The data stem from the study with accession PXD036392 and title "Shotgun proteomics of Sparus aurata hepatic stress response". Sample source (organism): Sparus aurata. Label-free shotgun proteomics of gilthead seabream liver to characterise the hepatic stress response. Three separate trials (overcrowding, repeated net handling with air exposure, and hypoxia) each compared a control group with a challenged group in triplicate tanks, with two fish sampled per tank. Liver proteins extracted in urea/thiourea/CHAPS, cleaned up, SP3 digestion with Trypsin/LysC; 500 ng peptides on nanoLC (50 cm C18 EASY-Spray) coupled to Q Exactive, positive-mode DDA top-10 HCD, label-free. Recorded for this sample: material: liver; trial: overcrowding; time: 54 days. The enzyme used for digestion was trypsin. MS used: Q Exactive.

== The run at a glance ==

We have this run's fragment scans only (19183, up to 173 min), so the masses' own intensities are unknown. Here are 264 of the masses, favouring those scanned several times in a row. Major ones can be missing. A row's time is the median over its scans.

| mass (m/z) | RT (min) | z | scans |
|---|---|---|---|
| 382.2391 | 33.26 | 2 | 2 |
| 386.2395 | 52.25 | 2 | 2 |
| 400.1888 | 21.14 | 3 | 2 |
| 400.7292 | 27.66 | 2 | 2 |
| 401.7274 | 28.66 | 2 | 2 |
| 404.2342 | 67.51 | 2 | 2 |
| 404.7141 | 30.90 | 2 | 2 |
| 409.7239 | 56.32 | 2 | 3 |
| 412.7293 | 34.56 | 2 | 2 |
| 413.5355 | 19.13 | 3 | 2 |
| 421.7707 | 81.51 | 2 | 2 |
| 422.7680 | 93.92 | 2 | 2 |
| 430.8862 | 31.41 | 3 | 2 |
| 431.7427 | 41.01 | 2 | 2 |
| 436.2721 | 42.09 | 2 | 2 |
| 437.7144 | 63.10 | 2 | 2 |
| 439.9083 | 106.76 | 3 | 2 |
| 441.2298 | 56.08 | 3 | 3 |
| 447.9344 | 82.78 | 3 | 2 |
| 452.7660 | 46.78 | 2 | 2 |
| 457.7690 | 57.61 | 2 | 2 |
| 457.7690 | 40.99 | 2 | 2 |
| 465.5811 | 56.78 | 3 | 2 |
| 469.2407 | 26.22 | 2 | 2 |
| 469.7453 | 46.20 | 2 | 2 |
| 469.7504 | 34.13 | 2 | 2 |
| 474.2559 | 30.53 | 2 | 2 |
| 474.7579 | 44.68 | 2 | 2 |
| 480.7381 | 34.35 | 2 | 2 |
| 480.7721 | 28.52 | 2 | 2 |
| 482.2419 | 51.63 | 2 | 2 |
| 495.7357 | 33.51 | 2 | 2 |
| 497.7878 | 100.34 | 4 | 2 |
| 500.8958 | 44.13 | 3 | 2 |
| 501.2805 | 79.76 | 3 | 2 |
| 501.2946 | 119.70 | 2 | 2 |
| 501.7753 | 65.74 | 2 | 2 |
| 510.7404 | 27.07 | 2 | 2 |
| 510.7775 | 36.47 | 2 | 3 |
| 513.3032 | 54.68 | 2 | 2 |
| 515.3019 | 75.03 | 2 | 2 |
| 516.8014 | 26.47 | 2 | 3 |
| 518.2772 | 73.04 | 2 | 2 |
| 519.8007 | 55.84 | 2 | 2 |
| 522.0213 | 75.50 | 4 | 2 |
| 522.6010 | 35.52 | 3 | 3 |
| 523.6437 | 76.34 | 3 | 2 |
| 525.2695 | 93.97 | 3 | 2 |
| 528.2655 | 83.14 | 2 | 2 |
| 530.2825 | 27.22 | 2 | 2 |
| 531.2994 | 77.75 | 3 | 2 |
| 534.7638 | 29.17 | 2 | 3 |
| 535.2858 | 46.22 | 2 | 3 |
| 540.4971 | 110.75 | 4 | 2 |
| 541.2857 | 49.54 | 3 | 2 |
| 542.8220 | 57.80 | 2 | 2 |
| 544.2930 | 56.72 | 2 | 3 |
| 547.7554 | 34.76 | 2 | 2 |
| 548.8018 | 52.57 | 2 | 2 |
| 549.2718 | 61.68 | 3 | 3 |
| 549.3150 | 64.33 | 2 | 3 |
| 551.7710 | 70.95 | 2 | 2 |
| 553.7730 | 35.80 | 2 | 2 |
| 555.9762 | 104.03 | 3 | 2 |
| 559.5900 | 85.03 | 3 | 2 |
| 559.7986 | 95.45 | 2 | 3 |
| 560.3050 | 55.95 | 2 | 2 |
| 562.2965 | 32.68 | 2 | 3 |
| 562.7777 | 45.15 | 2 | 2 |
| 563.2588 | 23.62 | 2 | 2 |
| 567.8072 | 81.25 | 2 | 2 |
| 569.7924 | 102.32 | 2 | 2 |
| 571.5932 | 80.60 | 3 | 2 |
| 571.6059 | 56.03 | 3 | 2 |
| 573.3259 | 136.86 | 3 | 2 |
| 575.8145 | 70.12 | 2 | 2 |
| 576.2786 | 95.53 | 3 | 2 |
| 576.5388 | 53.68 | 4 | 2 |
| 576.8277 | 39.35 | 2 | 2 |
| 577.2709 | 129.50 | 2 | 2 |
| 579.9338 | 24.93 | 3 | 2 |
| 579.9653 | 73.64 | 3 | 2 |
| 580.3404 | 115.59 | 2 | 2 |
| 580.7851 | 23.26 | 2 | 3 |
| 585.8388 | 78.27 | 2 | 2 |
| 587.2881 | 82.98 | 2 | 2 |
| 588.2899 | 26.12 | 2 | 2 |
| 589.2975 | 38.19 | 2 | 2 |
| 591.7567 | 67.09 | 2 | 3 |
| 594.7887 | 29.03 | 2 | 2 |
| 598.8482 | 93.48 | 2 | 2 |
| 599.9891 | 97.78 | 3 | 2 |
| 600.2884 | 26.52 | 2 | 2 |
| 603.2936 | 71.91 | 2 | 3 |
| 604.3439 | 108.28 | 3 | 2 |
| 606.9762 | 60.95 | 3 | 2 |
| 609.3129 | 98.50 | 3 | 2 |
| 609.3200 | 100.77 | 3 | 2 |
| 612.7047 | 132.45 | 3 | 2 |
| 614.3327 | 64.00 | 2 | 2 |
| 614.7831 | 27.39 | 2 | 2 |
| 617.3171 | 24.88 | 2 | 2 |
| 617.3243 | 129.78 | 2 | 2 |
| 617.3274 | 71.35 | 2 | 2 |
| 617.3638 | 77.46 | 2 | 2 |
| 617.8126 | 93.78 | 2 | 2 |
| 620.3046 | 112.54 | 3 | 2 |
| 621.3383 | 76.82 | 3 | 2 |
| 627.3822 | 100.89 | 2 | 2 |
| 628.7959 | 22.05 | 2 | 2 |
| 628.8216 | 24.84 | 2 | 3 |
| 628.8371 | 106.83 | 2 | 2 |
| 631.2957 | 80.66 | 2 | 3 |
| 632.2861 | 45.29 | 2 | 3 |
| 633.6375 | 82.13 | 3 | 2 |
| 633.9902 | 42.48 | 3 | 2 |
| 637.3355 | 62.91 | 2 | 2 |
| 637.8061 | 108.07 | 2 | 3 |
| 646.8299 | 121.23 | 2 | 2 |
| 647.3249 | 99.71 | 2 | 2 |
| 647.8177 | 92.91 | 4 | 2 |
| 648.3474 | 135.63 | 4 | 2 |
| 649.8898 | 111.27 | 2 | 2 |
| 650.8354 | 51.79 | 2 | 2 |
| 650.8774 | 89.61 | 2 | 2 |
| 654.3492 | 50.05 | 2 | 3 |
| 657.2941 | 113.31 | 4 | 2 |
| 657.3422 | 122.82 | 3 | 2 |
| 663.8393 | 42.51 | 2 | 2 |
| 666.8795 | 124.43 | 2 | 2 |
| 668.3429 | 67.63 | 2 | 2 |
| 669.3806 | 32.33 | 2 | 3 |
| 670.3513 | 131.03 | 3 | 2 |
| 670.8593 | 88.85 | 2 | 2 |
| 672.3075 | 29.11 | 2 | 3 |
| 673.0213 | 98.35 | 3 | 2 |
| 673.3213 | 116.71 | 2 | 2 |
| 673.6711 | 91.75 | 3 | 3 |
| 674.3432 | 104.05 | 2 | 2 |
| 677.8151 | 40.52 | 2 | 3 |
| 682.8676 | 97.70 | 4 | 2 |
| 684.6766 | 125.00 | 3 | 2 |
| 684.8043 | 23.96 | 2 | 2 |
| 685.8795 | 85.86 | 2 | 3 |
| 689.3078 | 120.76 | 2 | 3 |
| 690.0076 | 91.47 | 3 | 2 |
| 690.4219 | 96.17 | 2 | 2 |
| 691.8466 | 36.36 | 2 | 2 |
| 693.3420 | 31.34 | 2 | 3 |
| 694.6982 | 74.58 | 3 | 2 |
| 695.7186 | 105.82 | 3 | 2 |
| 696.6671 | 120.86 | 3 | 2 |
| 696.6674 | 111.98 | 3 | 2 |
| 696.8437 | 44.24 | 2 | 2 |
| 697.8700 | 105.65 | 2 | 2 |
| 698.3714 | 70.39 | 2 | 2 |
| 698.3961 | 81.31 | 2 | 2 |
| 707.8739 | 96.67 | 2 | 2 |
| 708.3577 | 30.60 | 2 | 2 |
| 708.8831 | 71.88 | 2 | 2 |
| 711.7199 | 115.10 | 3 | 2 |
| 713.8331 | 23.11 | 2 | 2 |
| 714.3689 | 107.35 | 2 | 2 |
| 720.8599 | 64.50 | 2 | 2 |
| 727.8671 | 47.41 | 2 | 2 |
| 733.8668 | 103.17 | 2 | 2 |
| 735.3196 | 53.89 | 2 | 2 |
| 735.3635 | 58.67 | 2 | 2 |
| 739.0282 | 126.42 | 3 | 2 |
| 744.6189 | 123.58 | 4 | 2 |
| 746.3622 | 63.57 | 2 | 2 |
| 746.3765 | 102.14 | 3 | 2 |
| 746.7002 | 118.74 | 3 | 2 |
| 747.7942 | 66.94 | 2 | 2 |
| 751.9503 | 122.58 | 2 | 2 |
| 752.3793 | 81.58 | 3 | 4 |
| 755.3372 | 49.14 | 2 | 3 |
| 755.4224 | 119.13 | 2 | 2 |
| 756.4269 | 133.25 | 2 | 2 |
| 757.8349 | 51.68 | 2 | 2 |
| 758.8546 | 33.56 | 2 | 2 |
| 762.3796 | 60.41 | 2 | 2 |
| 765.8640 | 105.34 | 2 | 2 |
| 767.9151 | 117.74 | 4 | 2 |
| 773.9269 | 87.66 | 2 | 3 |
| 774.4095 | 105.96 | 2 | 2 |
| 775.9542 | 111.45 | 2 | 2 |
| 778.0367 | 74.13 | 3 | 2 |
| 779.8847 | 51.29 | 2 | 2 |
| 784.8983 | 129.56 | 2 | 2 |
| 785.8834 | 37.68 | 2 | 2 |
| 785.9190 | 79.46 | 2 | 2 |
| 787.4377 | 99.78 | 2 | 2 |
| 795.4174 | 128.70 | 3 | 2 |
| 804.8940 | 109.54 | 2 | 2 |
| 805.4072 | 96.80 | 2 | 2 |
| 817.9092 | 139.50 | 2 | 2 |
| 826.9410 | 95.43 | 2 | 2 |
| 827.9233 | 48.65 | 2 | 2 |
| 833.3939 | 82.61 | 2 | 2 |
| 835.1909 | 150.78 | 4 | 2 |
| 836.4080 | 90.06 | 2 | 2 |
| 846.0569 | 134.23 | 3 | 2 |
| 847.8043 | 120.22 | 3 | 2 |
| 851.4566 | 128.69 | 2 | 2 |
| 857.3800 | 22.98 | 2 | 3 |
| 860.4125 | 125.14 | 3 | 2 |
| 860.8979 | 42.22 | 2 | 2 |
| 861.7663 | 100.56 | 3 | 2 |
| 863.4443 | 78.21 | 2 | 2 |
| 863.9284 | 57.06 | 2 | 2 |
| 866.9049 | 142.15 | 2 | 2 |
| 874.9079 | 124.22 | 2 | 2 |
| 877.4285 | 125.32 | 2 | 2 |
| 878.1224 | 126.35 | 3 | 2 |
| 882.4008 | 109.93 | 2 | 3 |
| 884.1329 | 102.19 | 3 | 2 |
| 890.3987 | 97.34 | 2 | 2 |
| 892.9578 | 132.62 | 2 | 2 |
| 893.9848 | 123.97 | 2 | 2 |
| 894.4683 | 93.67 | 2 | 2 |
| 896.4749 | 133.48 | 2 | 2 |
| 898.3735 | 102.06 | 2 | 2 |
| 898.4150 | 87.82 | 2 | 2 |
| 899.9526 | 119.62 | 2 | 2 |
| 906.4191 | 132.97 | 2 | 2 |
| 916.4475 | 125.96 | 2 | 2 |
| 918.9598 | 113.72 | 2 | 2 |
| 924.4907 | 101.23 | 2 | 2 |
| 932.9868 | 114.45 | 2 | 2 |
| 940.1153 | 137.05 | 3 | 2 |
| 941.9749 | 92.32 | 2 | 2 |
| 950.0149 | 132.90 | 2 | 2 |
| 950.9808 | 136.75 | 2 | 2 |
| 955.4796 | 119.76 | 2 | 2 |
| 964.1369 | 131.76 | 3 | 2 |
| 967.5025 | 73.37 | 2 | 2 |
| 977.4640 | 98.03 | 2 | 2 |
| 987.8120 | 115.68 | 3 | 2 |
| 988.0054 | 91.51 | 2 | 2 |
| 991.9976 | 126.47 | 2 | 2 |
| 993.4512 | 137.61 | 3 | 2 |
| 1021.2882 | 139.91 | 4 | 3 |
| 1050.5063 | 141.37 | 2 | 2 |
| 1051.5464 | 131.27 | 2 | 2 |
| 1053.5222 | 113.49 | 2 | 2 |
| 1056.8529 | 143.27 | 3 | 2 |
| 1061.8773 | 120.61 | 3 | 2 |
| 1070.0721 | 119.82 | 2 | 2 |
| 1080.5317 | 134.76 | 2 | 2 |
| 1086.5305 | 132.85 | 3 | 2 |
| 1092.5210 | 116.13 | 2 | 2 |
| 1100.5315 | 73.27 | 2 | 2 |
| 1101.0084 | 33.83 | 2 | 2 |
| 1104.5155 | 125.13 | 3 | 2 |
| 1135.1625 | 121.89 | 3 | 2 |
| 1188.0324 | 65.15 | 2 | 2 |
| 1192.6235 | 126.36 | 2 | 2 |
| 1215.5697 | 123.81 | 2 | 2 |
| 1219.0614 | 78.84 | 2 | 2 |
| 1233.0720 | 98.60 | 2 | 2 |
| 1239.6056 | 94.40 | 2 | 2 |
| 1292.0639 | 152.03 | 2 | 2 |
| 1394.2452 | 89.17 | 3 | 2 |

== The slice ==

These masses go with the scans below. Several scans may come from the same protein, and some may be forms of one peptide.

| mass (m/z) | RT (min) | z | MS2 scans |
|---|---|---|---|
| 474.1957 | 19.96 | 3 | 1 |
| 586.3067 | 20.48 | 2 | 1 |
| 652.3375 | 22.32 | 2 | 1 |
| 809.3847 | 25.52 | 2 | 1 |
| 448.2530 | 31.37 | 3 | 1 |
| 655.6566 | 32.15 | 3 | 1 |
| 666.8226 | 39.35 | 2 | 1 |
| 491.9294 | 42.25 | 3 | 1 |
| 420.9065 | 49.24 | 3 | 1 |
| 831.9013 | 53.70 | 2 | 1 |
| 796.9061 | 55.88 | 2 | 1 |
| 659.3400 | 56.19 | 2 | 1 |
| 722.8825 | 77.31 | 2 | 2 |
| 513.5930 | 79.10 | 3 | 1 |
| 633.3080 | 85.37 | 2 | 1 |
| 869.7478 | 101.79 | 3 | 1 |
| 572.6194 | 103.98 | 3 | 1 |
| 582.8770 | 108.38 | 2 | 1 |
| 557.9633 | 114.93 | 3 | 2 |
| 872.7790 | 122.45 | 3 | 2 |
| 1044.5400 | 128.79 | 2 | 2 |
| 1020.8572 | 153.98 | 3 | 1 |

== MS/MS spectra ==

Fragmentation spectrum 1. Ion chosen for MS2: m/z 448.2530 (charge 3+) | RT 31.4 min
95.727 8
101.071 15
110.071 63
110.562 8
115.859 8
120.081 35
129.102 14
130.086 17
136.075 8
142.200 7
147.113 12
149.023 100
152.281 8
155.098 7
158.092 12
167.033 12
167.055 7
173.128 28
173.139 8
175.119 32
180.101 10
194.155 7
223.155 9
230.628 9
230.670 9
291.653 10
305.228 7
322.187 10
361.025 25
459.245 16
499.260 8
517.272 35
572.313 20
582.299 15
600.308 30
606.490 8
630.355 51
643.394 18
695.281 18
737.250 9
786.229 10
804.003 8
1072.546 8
Best match: RVENTLIVNER (99%)
Fragment ions:
175.12 y1
517.27 y4
630.36 y5
499.26 b4
600.31 b5
158.09 y1-NH3
120.08 b2-NH3 2+
582.30 b5-H2O
291.65 b5-H2O 2+
572.31 a5

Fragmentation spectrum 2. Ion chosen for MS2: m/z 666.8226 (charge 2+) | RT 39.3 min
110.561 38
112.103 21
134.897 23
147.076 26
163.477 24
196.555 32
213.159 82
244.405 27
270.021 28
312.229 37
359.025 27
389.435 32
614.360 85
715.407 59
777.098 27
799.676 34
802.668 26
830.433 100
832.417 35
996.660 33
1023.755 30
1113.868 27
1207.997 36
Best match: SSDNVDTPASALR (90%)
Fragment ions:
614.36 y6
715.41 y7
830.43 y8
147.08 a2

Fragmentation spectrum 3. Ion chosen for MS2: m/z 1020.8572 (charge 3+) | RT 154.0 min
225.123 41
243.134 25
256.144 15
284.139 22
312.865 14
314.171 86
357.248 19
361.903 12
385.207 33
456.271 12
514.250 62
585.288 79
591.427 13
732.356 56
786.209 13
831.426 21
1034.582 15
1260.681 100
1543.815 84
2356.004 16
Best match: [Acetyl]-SLAAEAFVSQLSAAEPWPETATLYQPLK (90%)
Fragment ions:
357.25 y3
1034.58 y9
1260.68 y11
1543.82 y13
243.13 b2
314.17 b3
385.21 b4
514.25 b5
585.29 b6
732.36 b7
831.43 b8
225.12 b2-H2O
256.14 int. PW-CO
284.14 int. PW

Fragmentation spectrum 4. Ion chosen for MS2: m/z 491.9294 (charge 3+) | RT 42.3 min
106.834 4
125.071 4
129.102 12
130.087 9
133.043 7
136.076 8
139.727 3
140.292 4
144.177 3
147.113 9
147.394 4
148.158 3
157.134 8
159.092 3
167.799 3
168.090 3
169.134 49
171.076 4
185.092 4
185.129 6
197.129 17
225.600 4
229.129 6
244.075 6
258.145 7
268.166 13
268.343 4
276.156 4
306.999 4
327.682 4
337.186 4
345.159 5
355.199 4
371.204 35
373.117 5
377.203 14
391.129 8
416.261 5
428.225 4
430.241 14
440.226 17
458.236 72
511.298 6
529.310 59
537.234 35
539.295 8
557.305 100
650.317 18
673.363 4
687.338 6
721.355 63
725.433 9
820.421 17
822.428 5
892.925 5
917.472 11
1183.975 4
Best match: RVDSVPVAIC[Carbamidomethyl]TEK (99%)
Fragment ions:
147.11 y1
276.16 y2
377.20 y3
537.23 y4
650.32 y5
721.36 y6
820.42 y7
917.47 y8
371.20 b3
458.24 b4
557.31 b5
327.68 b6 2+
129.10 y1-H2O
130.09 y1-NH3
258.15 y2-H2O
440.23 b4-H2O
539.30 b5-H2O
430.24 a4
529.31 a5
157.13 int. AI-CO
169.13 int. VP-CO
185.13 int. AI
197.13 int. VP
268.17 int. PVA
345.16 int. AIC[Carbamidomethyl]
373.12 int. C[Carbamidomethyl]TE-H2O
391.13 int. C[Carbamidomethyl]TE
133.04 imm(C(cam))

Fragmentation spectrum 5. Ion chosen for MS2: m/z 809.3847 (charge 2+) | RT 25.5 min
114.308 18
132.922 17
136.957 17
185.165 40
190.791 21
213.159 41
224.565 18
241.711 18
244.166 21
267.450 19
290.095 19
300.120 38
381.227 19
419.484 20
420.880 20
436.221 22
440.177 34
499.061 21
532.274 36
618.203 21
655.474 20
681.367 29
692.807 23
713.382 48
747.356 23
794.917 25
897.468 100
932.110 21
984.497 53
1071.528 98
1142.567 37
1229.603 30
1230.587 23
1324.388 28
Best match: ESTASASSPSPSVGEPK (90%)
Fragment ions:
244.17 y2
713.38 y7
897.47 y9
984.50 y10
1071.53 y11
1142.57 y12
1229.60 y13
300.12 b3-H2O

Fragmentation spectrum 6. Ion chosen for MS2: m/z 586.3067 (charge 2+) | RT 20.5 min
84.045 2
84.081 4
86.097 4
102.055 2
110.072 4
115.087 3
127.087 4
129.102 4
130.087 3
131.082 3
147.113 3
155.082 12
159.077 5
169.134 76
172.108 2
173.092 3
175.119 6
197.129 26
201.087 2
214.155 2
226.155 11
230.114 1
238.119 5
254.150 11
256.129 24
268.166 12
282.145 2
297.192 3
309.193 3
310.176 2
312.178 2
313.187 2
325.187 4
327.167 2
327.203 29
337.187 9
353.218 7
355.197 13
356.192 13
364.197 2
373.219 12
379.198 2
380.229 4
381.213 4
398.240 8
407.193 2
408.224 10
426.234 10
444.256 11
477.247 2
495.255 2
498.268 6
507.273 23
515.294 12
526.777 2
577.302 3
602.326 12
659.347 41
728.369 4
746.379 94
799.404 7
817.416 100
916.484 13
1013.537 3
Best match: TGPVASGSAAPTR (99%)
Fragment ions:
175.12 y1
373.22 y3
444.26 y4
515.29 y5
602.33 y6
659.35 y7
746.38 y8
817.42 y9
916.48 y10
1013.54 y11
507.27 y11 2+
159.08 b2
256.13 b3
355.20 b4
426.23 b5
356.19 y3-NH3
498.27 y5-NH3
526.78 y12-H2O 2+
238.12 b3-H2O
337.19 b4-H2O
408.22 b5-H2O
495.26 b6-H2O
131.08 a2
327.20 a4
398.24 a5
577.30 p-H2O 2+
127.09 int. GP-CO
155.08 int. GP
169.13 int. PV-CO
197.13 int. PV
230.11 int. SAA
254.15 int. GPV
268.17 int. PVA
325.19 int. GPVA
327.17 int. SAAP

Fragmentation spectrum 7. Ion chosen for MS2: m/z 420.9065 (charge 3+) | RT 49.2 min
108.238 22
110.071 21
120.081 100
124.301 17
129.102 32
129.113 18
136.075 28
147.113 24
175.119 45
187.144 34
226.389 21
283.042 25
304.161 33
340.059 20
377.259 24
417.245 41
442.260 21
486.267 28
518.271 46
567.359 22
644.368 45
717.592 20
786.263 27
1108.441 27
Best match: RPYTVNLIER (99%)
Fragment ions:
175.12 y1
304.16 y2
417.25 y3
644.37 y5
518.27 b4
129.11 a1
136.08 imm(Y)

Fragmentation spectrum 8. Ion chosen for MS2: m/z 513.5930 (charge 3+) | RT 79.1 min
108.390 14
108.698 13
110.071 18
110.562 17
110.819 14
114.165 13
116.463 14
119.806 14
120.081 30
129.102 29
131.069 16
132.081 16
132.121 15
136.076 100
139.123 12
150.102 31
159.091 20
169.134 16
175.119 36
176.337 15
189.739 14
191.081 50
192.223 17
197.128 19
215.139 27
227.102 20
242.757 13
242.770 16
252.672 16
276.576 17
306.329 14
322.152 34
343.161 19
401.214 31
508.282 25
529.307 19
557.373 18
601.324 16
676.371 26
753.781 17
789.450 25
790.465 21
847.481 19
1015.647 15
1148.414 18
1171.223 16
Best match: YWSSPELFKPER (99%)
Fragment ions:
175.12 y1
401.21 y3
529.31 y4
676.37 y5
789.45 y6
508.28 y8 2+
322.15 a2
120.08 imm(F)
136.08 imm(Y)
159.09 imm(W)

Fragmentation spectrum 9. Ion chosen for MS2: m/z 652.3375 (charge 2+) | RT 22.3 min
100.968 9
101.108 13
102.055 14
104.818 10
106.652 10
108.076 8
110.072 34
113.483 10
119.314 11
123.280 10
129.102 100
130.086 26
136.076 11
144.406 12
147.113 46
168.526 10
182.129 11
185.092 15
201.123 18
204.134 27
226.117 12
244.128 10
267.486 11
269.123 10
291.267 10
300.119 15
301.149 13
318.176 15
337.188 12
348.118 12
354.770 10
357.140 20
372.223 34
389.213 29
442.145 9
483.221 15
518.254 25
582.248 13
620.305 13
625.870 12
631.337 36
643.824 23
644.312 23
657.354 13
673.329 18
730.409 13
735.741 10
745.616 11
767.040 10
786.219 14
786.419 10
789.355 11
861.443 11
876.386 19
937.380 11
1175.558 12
Best match: KAENMVIEANGK (99%)
Fragment ions:
147.11 y1
204.13 y2
318.18 y3
389.21 y4
518.25 y5
631.34 y6
730.41 y7
861.44 y8
1175.56 y11
673.33 b6
786.42 b7
129.10 y1-H2O
130.09 y1-NH3
301.15 y3-NH3
182.13 b2-H2O
101.11 a1
643.82 p-NH3 2+
102.06 imm(E)

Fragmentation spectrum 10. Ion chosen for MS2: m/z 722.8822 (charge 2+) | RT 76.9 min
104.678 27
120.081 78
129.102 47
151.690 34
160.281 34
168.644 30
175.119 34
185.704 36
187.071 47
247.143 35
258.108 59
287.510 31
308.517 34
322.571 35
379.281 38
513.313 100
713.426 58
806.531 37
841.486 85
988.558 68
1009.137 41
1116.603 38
Best match: GEAAGAFQSIPLQR (99%)
Fragment ions:
175.12 y1
513.31 y4
713.43 y6
841.49 y7
988.56 y8
1116.60 y10
187.07 b2
258.11 b3
120.08 imm(F)

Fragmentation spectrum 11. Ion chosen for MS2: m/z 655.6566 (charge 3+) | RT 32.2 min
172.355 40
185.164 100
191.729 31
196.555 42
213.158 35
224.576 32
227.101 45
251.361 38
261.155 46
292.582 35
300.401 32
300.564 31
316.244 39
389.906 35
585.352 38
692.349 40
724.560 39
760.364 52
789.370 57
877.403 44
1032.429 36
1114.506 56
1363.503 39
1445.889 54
Best match: LVSEPEPVSHTPESTAER (60%)
Fragment ions:
789.37 y7
1114.51 y10
213.16 b2
760.36 y14-NH3 2+
185.16 a2

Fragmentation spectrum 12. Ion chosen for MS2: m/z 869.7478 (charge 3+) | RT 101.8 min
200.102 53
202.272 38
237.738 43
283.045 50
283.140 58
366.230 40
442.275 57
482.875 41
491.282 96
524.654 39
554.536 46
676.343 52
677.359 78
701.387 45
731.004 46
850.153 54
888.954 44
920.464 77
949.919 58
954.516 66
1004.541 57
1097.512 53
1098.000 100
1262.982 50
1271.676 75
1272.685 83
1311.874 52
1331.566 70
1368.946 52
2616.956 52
Best match: QATLPVVDHQTC[Carbamidomethyl]SSYGWWGSTVK (90%)
Fragment ions:
491.28 y5
677.36 y6
920.46 y8
949.92 y16 2+
1097.51 y19 2+
200.10 b2
283.14 b3-H2O
676.34 int. PVVDHQ

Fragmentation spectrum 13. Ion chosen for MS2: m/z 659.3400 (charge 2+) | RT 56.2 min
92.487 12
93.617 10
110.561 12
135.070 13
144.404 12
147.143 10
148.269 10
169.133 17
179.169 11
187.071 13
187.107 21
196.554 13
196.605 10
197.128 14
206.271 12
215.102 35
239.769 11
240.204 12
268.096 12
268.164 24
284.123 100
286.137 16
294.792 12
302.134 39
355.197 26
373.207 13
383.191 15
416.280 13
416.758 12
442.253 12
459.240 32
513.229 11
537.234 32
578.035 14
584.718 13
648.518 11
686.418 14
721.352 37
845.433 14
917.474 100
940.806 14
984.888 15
Relative to scan 4, this peptide measures about 156.10 Da lighter. The peaks in common include that scan's y4, y6 and y8. Moved by the same mass: scan 4's b3 to 215.10 (b2 here), b4 to 302.13 (b3 here).
Best match: VDSVPVAIC[Carbamidomethyl]TEK (90%)
Fragment ions:
537.23 y4
721.35 y6
917.47 y8
459.24 y8 2+
215.10 b2
302.13 b3
284.12 b3-H2O
383.19 b4-H2O
187.11 a2
169.13 int. VP-CO
197.13 int. VP
268.16 int. PVA

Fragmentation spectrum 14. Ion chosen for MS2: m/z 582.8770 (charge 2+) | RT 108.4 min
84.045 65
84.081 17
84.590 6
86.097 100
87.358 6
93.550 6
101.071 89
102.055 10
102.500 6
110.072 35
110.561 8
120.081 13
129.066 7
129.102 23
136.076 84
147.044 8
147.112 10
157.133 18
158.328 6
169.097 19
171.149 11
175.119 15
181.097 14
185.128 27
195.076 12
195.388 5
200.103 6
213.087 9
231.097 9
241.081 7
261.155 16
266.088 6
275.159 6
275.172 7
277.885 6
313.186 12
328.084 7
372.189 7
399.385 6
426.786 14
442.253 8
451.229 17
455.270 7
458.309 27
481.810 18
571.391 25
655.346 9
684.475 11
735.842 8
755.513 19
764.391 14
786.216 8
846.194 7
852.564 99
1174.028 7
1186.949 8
Best match: IAQPALIGLIR (99%)
Fragment ions:
175.12 y1
458.31 y4
571.39 y5
684.48 y6
755.51 y7
852.56 y8
426.79 y8 2+
185.13 b2
313.19 b3
157.13 a2
84.05 imm(Q-NH3)
86.10 imm(L/I)
101.07 imm(Q)

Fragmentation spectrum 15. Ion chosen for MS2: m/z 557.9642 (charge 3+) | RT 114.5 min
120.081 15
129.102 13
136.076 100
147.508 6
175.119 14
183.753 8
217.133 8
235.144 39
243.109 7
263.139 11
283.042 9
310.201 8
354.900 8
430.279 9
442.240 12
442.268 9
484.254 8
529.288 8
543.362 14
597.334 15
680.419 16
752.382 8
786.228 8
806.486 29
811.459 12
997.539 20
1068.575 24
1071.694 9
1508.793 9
Best match: VYAGNVAWMHLLAAR (99%)
Fragment ions:
175.12 y1
430.28 y4
543.36 y5
680.42 y6
811.46 y7
997.54 y8
1068.58 y9
263.14 b2
235.14 a2
243.11 int. AGN
136.08 imm(Y)

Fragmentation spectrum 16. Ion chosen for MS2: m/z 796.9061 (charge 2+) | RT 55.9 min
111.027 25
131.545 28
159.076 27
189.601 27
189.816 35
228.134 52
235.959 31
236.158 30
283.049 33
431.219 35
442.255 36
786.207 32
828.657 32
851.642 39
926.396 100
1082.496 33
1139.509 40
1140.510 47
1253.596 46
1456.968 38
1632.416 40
Best match: GGLIIGGVPEDSEHGR (90%)
Fragment ions:
926.40 y8
1082.50 y10
1139.51 y11
228.13 b3
1140.51 y11 isotope

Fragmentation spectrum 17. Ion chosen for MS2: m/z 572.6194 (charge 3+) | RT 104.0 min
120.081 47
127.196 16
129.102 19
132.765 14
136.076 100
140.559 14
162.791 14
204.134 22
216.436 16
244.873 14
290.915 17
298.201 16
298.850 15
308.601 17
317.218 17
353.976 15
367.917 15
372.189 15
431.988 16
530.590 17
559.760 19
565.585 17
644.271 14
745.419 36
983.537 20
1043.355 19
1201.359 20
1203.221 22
Best match: QIMSFGSGYGGNSLLGK (60%)
Fragment ions:
204.13 y2
317.22 y3
745.42 y8
129.10 y1-H2O
372.19 int. GNSL
120.08 imm(F)
136.08 imm(Y)

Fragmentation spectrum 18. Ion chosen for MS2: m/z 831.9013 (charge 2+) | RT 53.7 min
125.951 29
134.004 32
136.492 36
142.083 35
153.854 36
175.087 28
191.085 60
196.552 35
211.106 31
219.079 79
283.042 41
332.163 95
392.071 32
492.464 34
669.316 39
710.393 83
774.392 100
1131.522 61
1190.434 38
Best match: M[Oxidation]AISINQDPM[Oxidation]GIQGR (90%)
Fragment ions:
1131.52 y10
219.08 b2
332.16 b3
774.39 b7
710.39 y7-CH4SO
191.09 a2

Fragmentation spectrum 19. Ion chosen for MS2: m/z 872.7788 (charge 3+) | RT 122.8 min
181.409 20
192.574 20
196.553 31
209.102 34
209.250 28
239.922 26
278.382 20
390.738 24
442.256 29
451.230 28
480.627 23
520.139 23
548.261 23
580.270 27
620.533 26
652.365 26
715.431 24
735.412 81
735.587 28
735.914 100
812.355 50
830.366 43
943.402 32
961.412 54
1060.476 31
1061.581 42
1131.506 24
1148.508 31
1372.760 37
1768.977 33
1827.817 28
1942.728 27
Best match: HAEIEYSMVSPPTISTSAIDLNLK (90%)
Fragment ions:
715.43 y6
1061.58 y10
1372.76 y13
735.41 y14 2+
209.10 b2
451.23 b4
580.27 b5
830.37 b7
961.41 b8
1060.48 b9
812.36 b7-H2O
943.40 b8-H2O
735.91 y14 2+ isotope

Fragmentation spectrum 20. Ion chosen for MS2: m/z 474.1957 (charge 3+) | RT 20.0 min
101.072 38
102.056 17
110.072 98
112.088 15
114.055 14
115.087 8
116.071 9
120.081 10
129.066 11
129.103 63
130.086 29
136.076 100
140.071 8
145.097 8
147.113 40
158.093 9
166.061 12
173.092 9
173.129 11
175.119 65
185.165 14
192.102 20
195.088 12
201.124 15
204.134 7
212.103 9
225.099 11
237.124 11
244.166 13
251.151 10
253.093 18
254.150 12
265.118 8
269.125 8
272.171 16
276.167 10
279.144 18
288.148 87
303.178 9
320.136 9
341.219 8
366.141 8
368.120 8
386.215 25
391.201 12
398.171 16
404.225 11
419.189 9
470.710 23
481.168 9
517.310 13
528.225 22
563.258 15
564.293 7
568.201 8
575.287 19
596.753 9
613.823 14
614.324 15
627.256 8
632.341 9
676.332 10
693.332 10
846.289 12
Best match: [Acetyl]-ADHDSYDERDR (99%)
Fragment ions:
175.12 y1
575.29 y4
288.15 y4 2+
470.71 y7 2+
528.23 y8 2+
596.75 y9 2+
398.17 y9 3+
114.06 b1
366.14 b3
481.17 b4
568.20 b5
846.29 b7
158.09 y1-NH3
279.14 y4-H2O 2+
225.10 int. DH-CO
253.09 int. DH
368.12 int. DHD
102.06 imm(E)
110.07 imm(H)
112.09 imm(R-NH3)
136.08 imm(Y)

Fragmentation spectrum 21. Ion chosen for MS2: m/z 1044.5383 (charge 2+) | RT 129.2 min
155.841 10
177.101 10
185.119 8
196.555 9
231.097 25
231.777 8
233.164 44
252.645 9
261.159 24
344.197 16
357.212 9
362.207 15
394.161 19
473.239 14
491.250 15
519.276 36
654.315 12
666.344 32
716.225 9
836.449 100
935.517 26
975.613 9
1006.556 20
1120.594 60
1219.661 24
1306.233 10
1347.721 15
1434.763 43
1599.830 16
Best match: FITEYSQVNAVGLFGSEVK (99%)
Fragment ions:
519.28 y5
666.34 y6
836.45 y8
935.52 y9
1006.56 y10
1120.59 y11
1219.66 y12
1347.72 y13
1434.76 y14
261.16 b2
362.21 b3
491.25 b4
654.32 b5
357.21 y3-H2O
344.20 b3-H2O
473.24 b4-H2O
233.16 a2
231.10 int. TE
394.16 int. TEY

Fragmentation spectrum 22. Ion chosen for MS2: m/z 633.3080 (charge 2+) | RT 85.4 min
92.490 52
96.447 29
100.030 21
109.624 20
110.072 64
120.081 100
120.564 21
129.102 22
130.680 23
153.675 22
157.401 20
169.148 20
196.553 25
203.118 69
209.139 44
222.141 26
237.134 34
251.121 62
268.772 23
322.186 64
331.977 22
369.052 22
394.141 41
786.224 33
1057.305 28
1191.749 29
Best match: HVMNSFLDFR (60%)
Fragment ions:
322.19 y2
237.13 b2
209.14 a2
110.07 imm(H)
120.08 imm(F)

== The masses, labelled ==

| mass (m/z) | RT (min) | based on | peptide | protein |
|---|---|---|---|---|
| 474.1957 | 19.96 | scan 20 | [Acetyl]-ADHDSYDERDR | EIF4H |
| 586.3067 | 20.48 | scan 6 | TGPVASGSAAPTR | CAP1 |
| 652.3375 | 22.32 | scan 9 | KAENMVIEANGK | HSD3B7 |
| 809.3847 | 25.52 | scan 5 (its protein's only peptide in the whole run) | ESTASASSPSPSVGEPK | EIF4G3 (rests on one peptide) |
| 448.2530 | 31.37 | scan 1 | RVENTLIVNER | CHKB |
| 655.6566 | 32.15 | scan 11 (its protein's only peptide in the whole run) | LVSEPEPVSHTPESTAER (uncertain) | helz2, if the peptide is right (rests on one peptide) |
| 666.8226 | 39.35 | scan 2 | SSDNVDTPASALR | COL6A3 |
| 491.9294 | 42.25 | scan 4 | RVDSVPVAIC[Carbamidomethyl]TEK | erp27 |
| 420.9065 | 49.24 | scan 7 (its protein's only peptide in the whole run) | RPYTVNLIER | SBDS (rests on one peptide) |
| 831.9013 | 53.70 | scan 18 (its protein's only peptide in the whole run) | M[Oxidation]AISINQDPM[Oxidation]GIQGR | NAGA (rests on one peptide) |
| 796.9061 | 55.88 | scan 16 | GGLIIGGVPEDSEHGR | HSD3B7 |
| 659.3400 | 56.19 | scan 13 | VDSVPVAIC[Carbamidomethyl]TEK | erp27 |
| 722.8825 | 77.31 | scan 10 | GEAAGAFQSIPLQR | DECR2 |
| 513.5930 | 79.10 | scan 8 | YWSSPELFKPER | Cytochrome P450, family 3, subfamily c, polypeptide 3 (A0A671WKU0) |
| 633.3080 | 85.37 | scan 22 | HVMNSFLDFR (uncertain) | ACY1, if the peptide is right |
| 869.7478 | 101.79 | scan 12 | QATLPVVDHQTC[Carbamidomethyl]SSYGWWGSTVK | CELA1 |
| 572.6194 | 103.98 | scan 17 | QIMSFGSGYGGNSLLGK (uncertain) | phosphoenolpyruvate carboxykinase (GTP) (A0A671VLK4), if the peptide is right |
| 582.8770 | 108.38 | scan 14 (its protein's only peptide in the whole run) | IAQPALIGLIR | Uncharacterized protein (A0A671Z417) (rests on one peptide) |
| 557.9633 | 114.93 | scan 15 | VYAGNVAWMHLLAAR | HSD3B7 |
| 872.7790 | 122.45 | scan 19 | HAEIEYSMVSPPTISTSAIDLNLK | Bactericidal permeability-increasing protein (A0A671Z349) |
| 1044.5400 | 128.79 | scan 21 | FITEYSQVNAVGLFGSEVK | erp27 |
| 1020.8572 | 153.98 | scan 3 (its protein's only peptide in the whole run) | [Acetyl]-SLAAEAFVSQLSAAEPWPETATLYQPLK | MTX2 (rests on one peptide) |

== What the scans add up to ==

- Scans 4, 13 and 21: 3 peptides of Endoplasmic reticulum resident protein 27 (erp27, A0A671YHN1). These scans cover residues 64-76 and 126-144 of its 254 residues.
- Scans 9, 15 and 16: 3 peptides of Hydroxy-delta-5-steroid dehydrogenase, 3 beta- and steroid delta-isomerase (HSD3B7, A0A671Y9V7). These scans cover residues 163-174 and 211-241 of its 366 residues.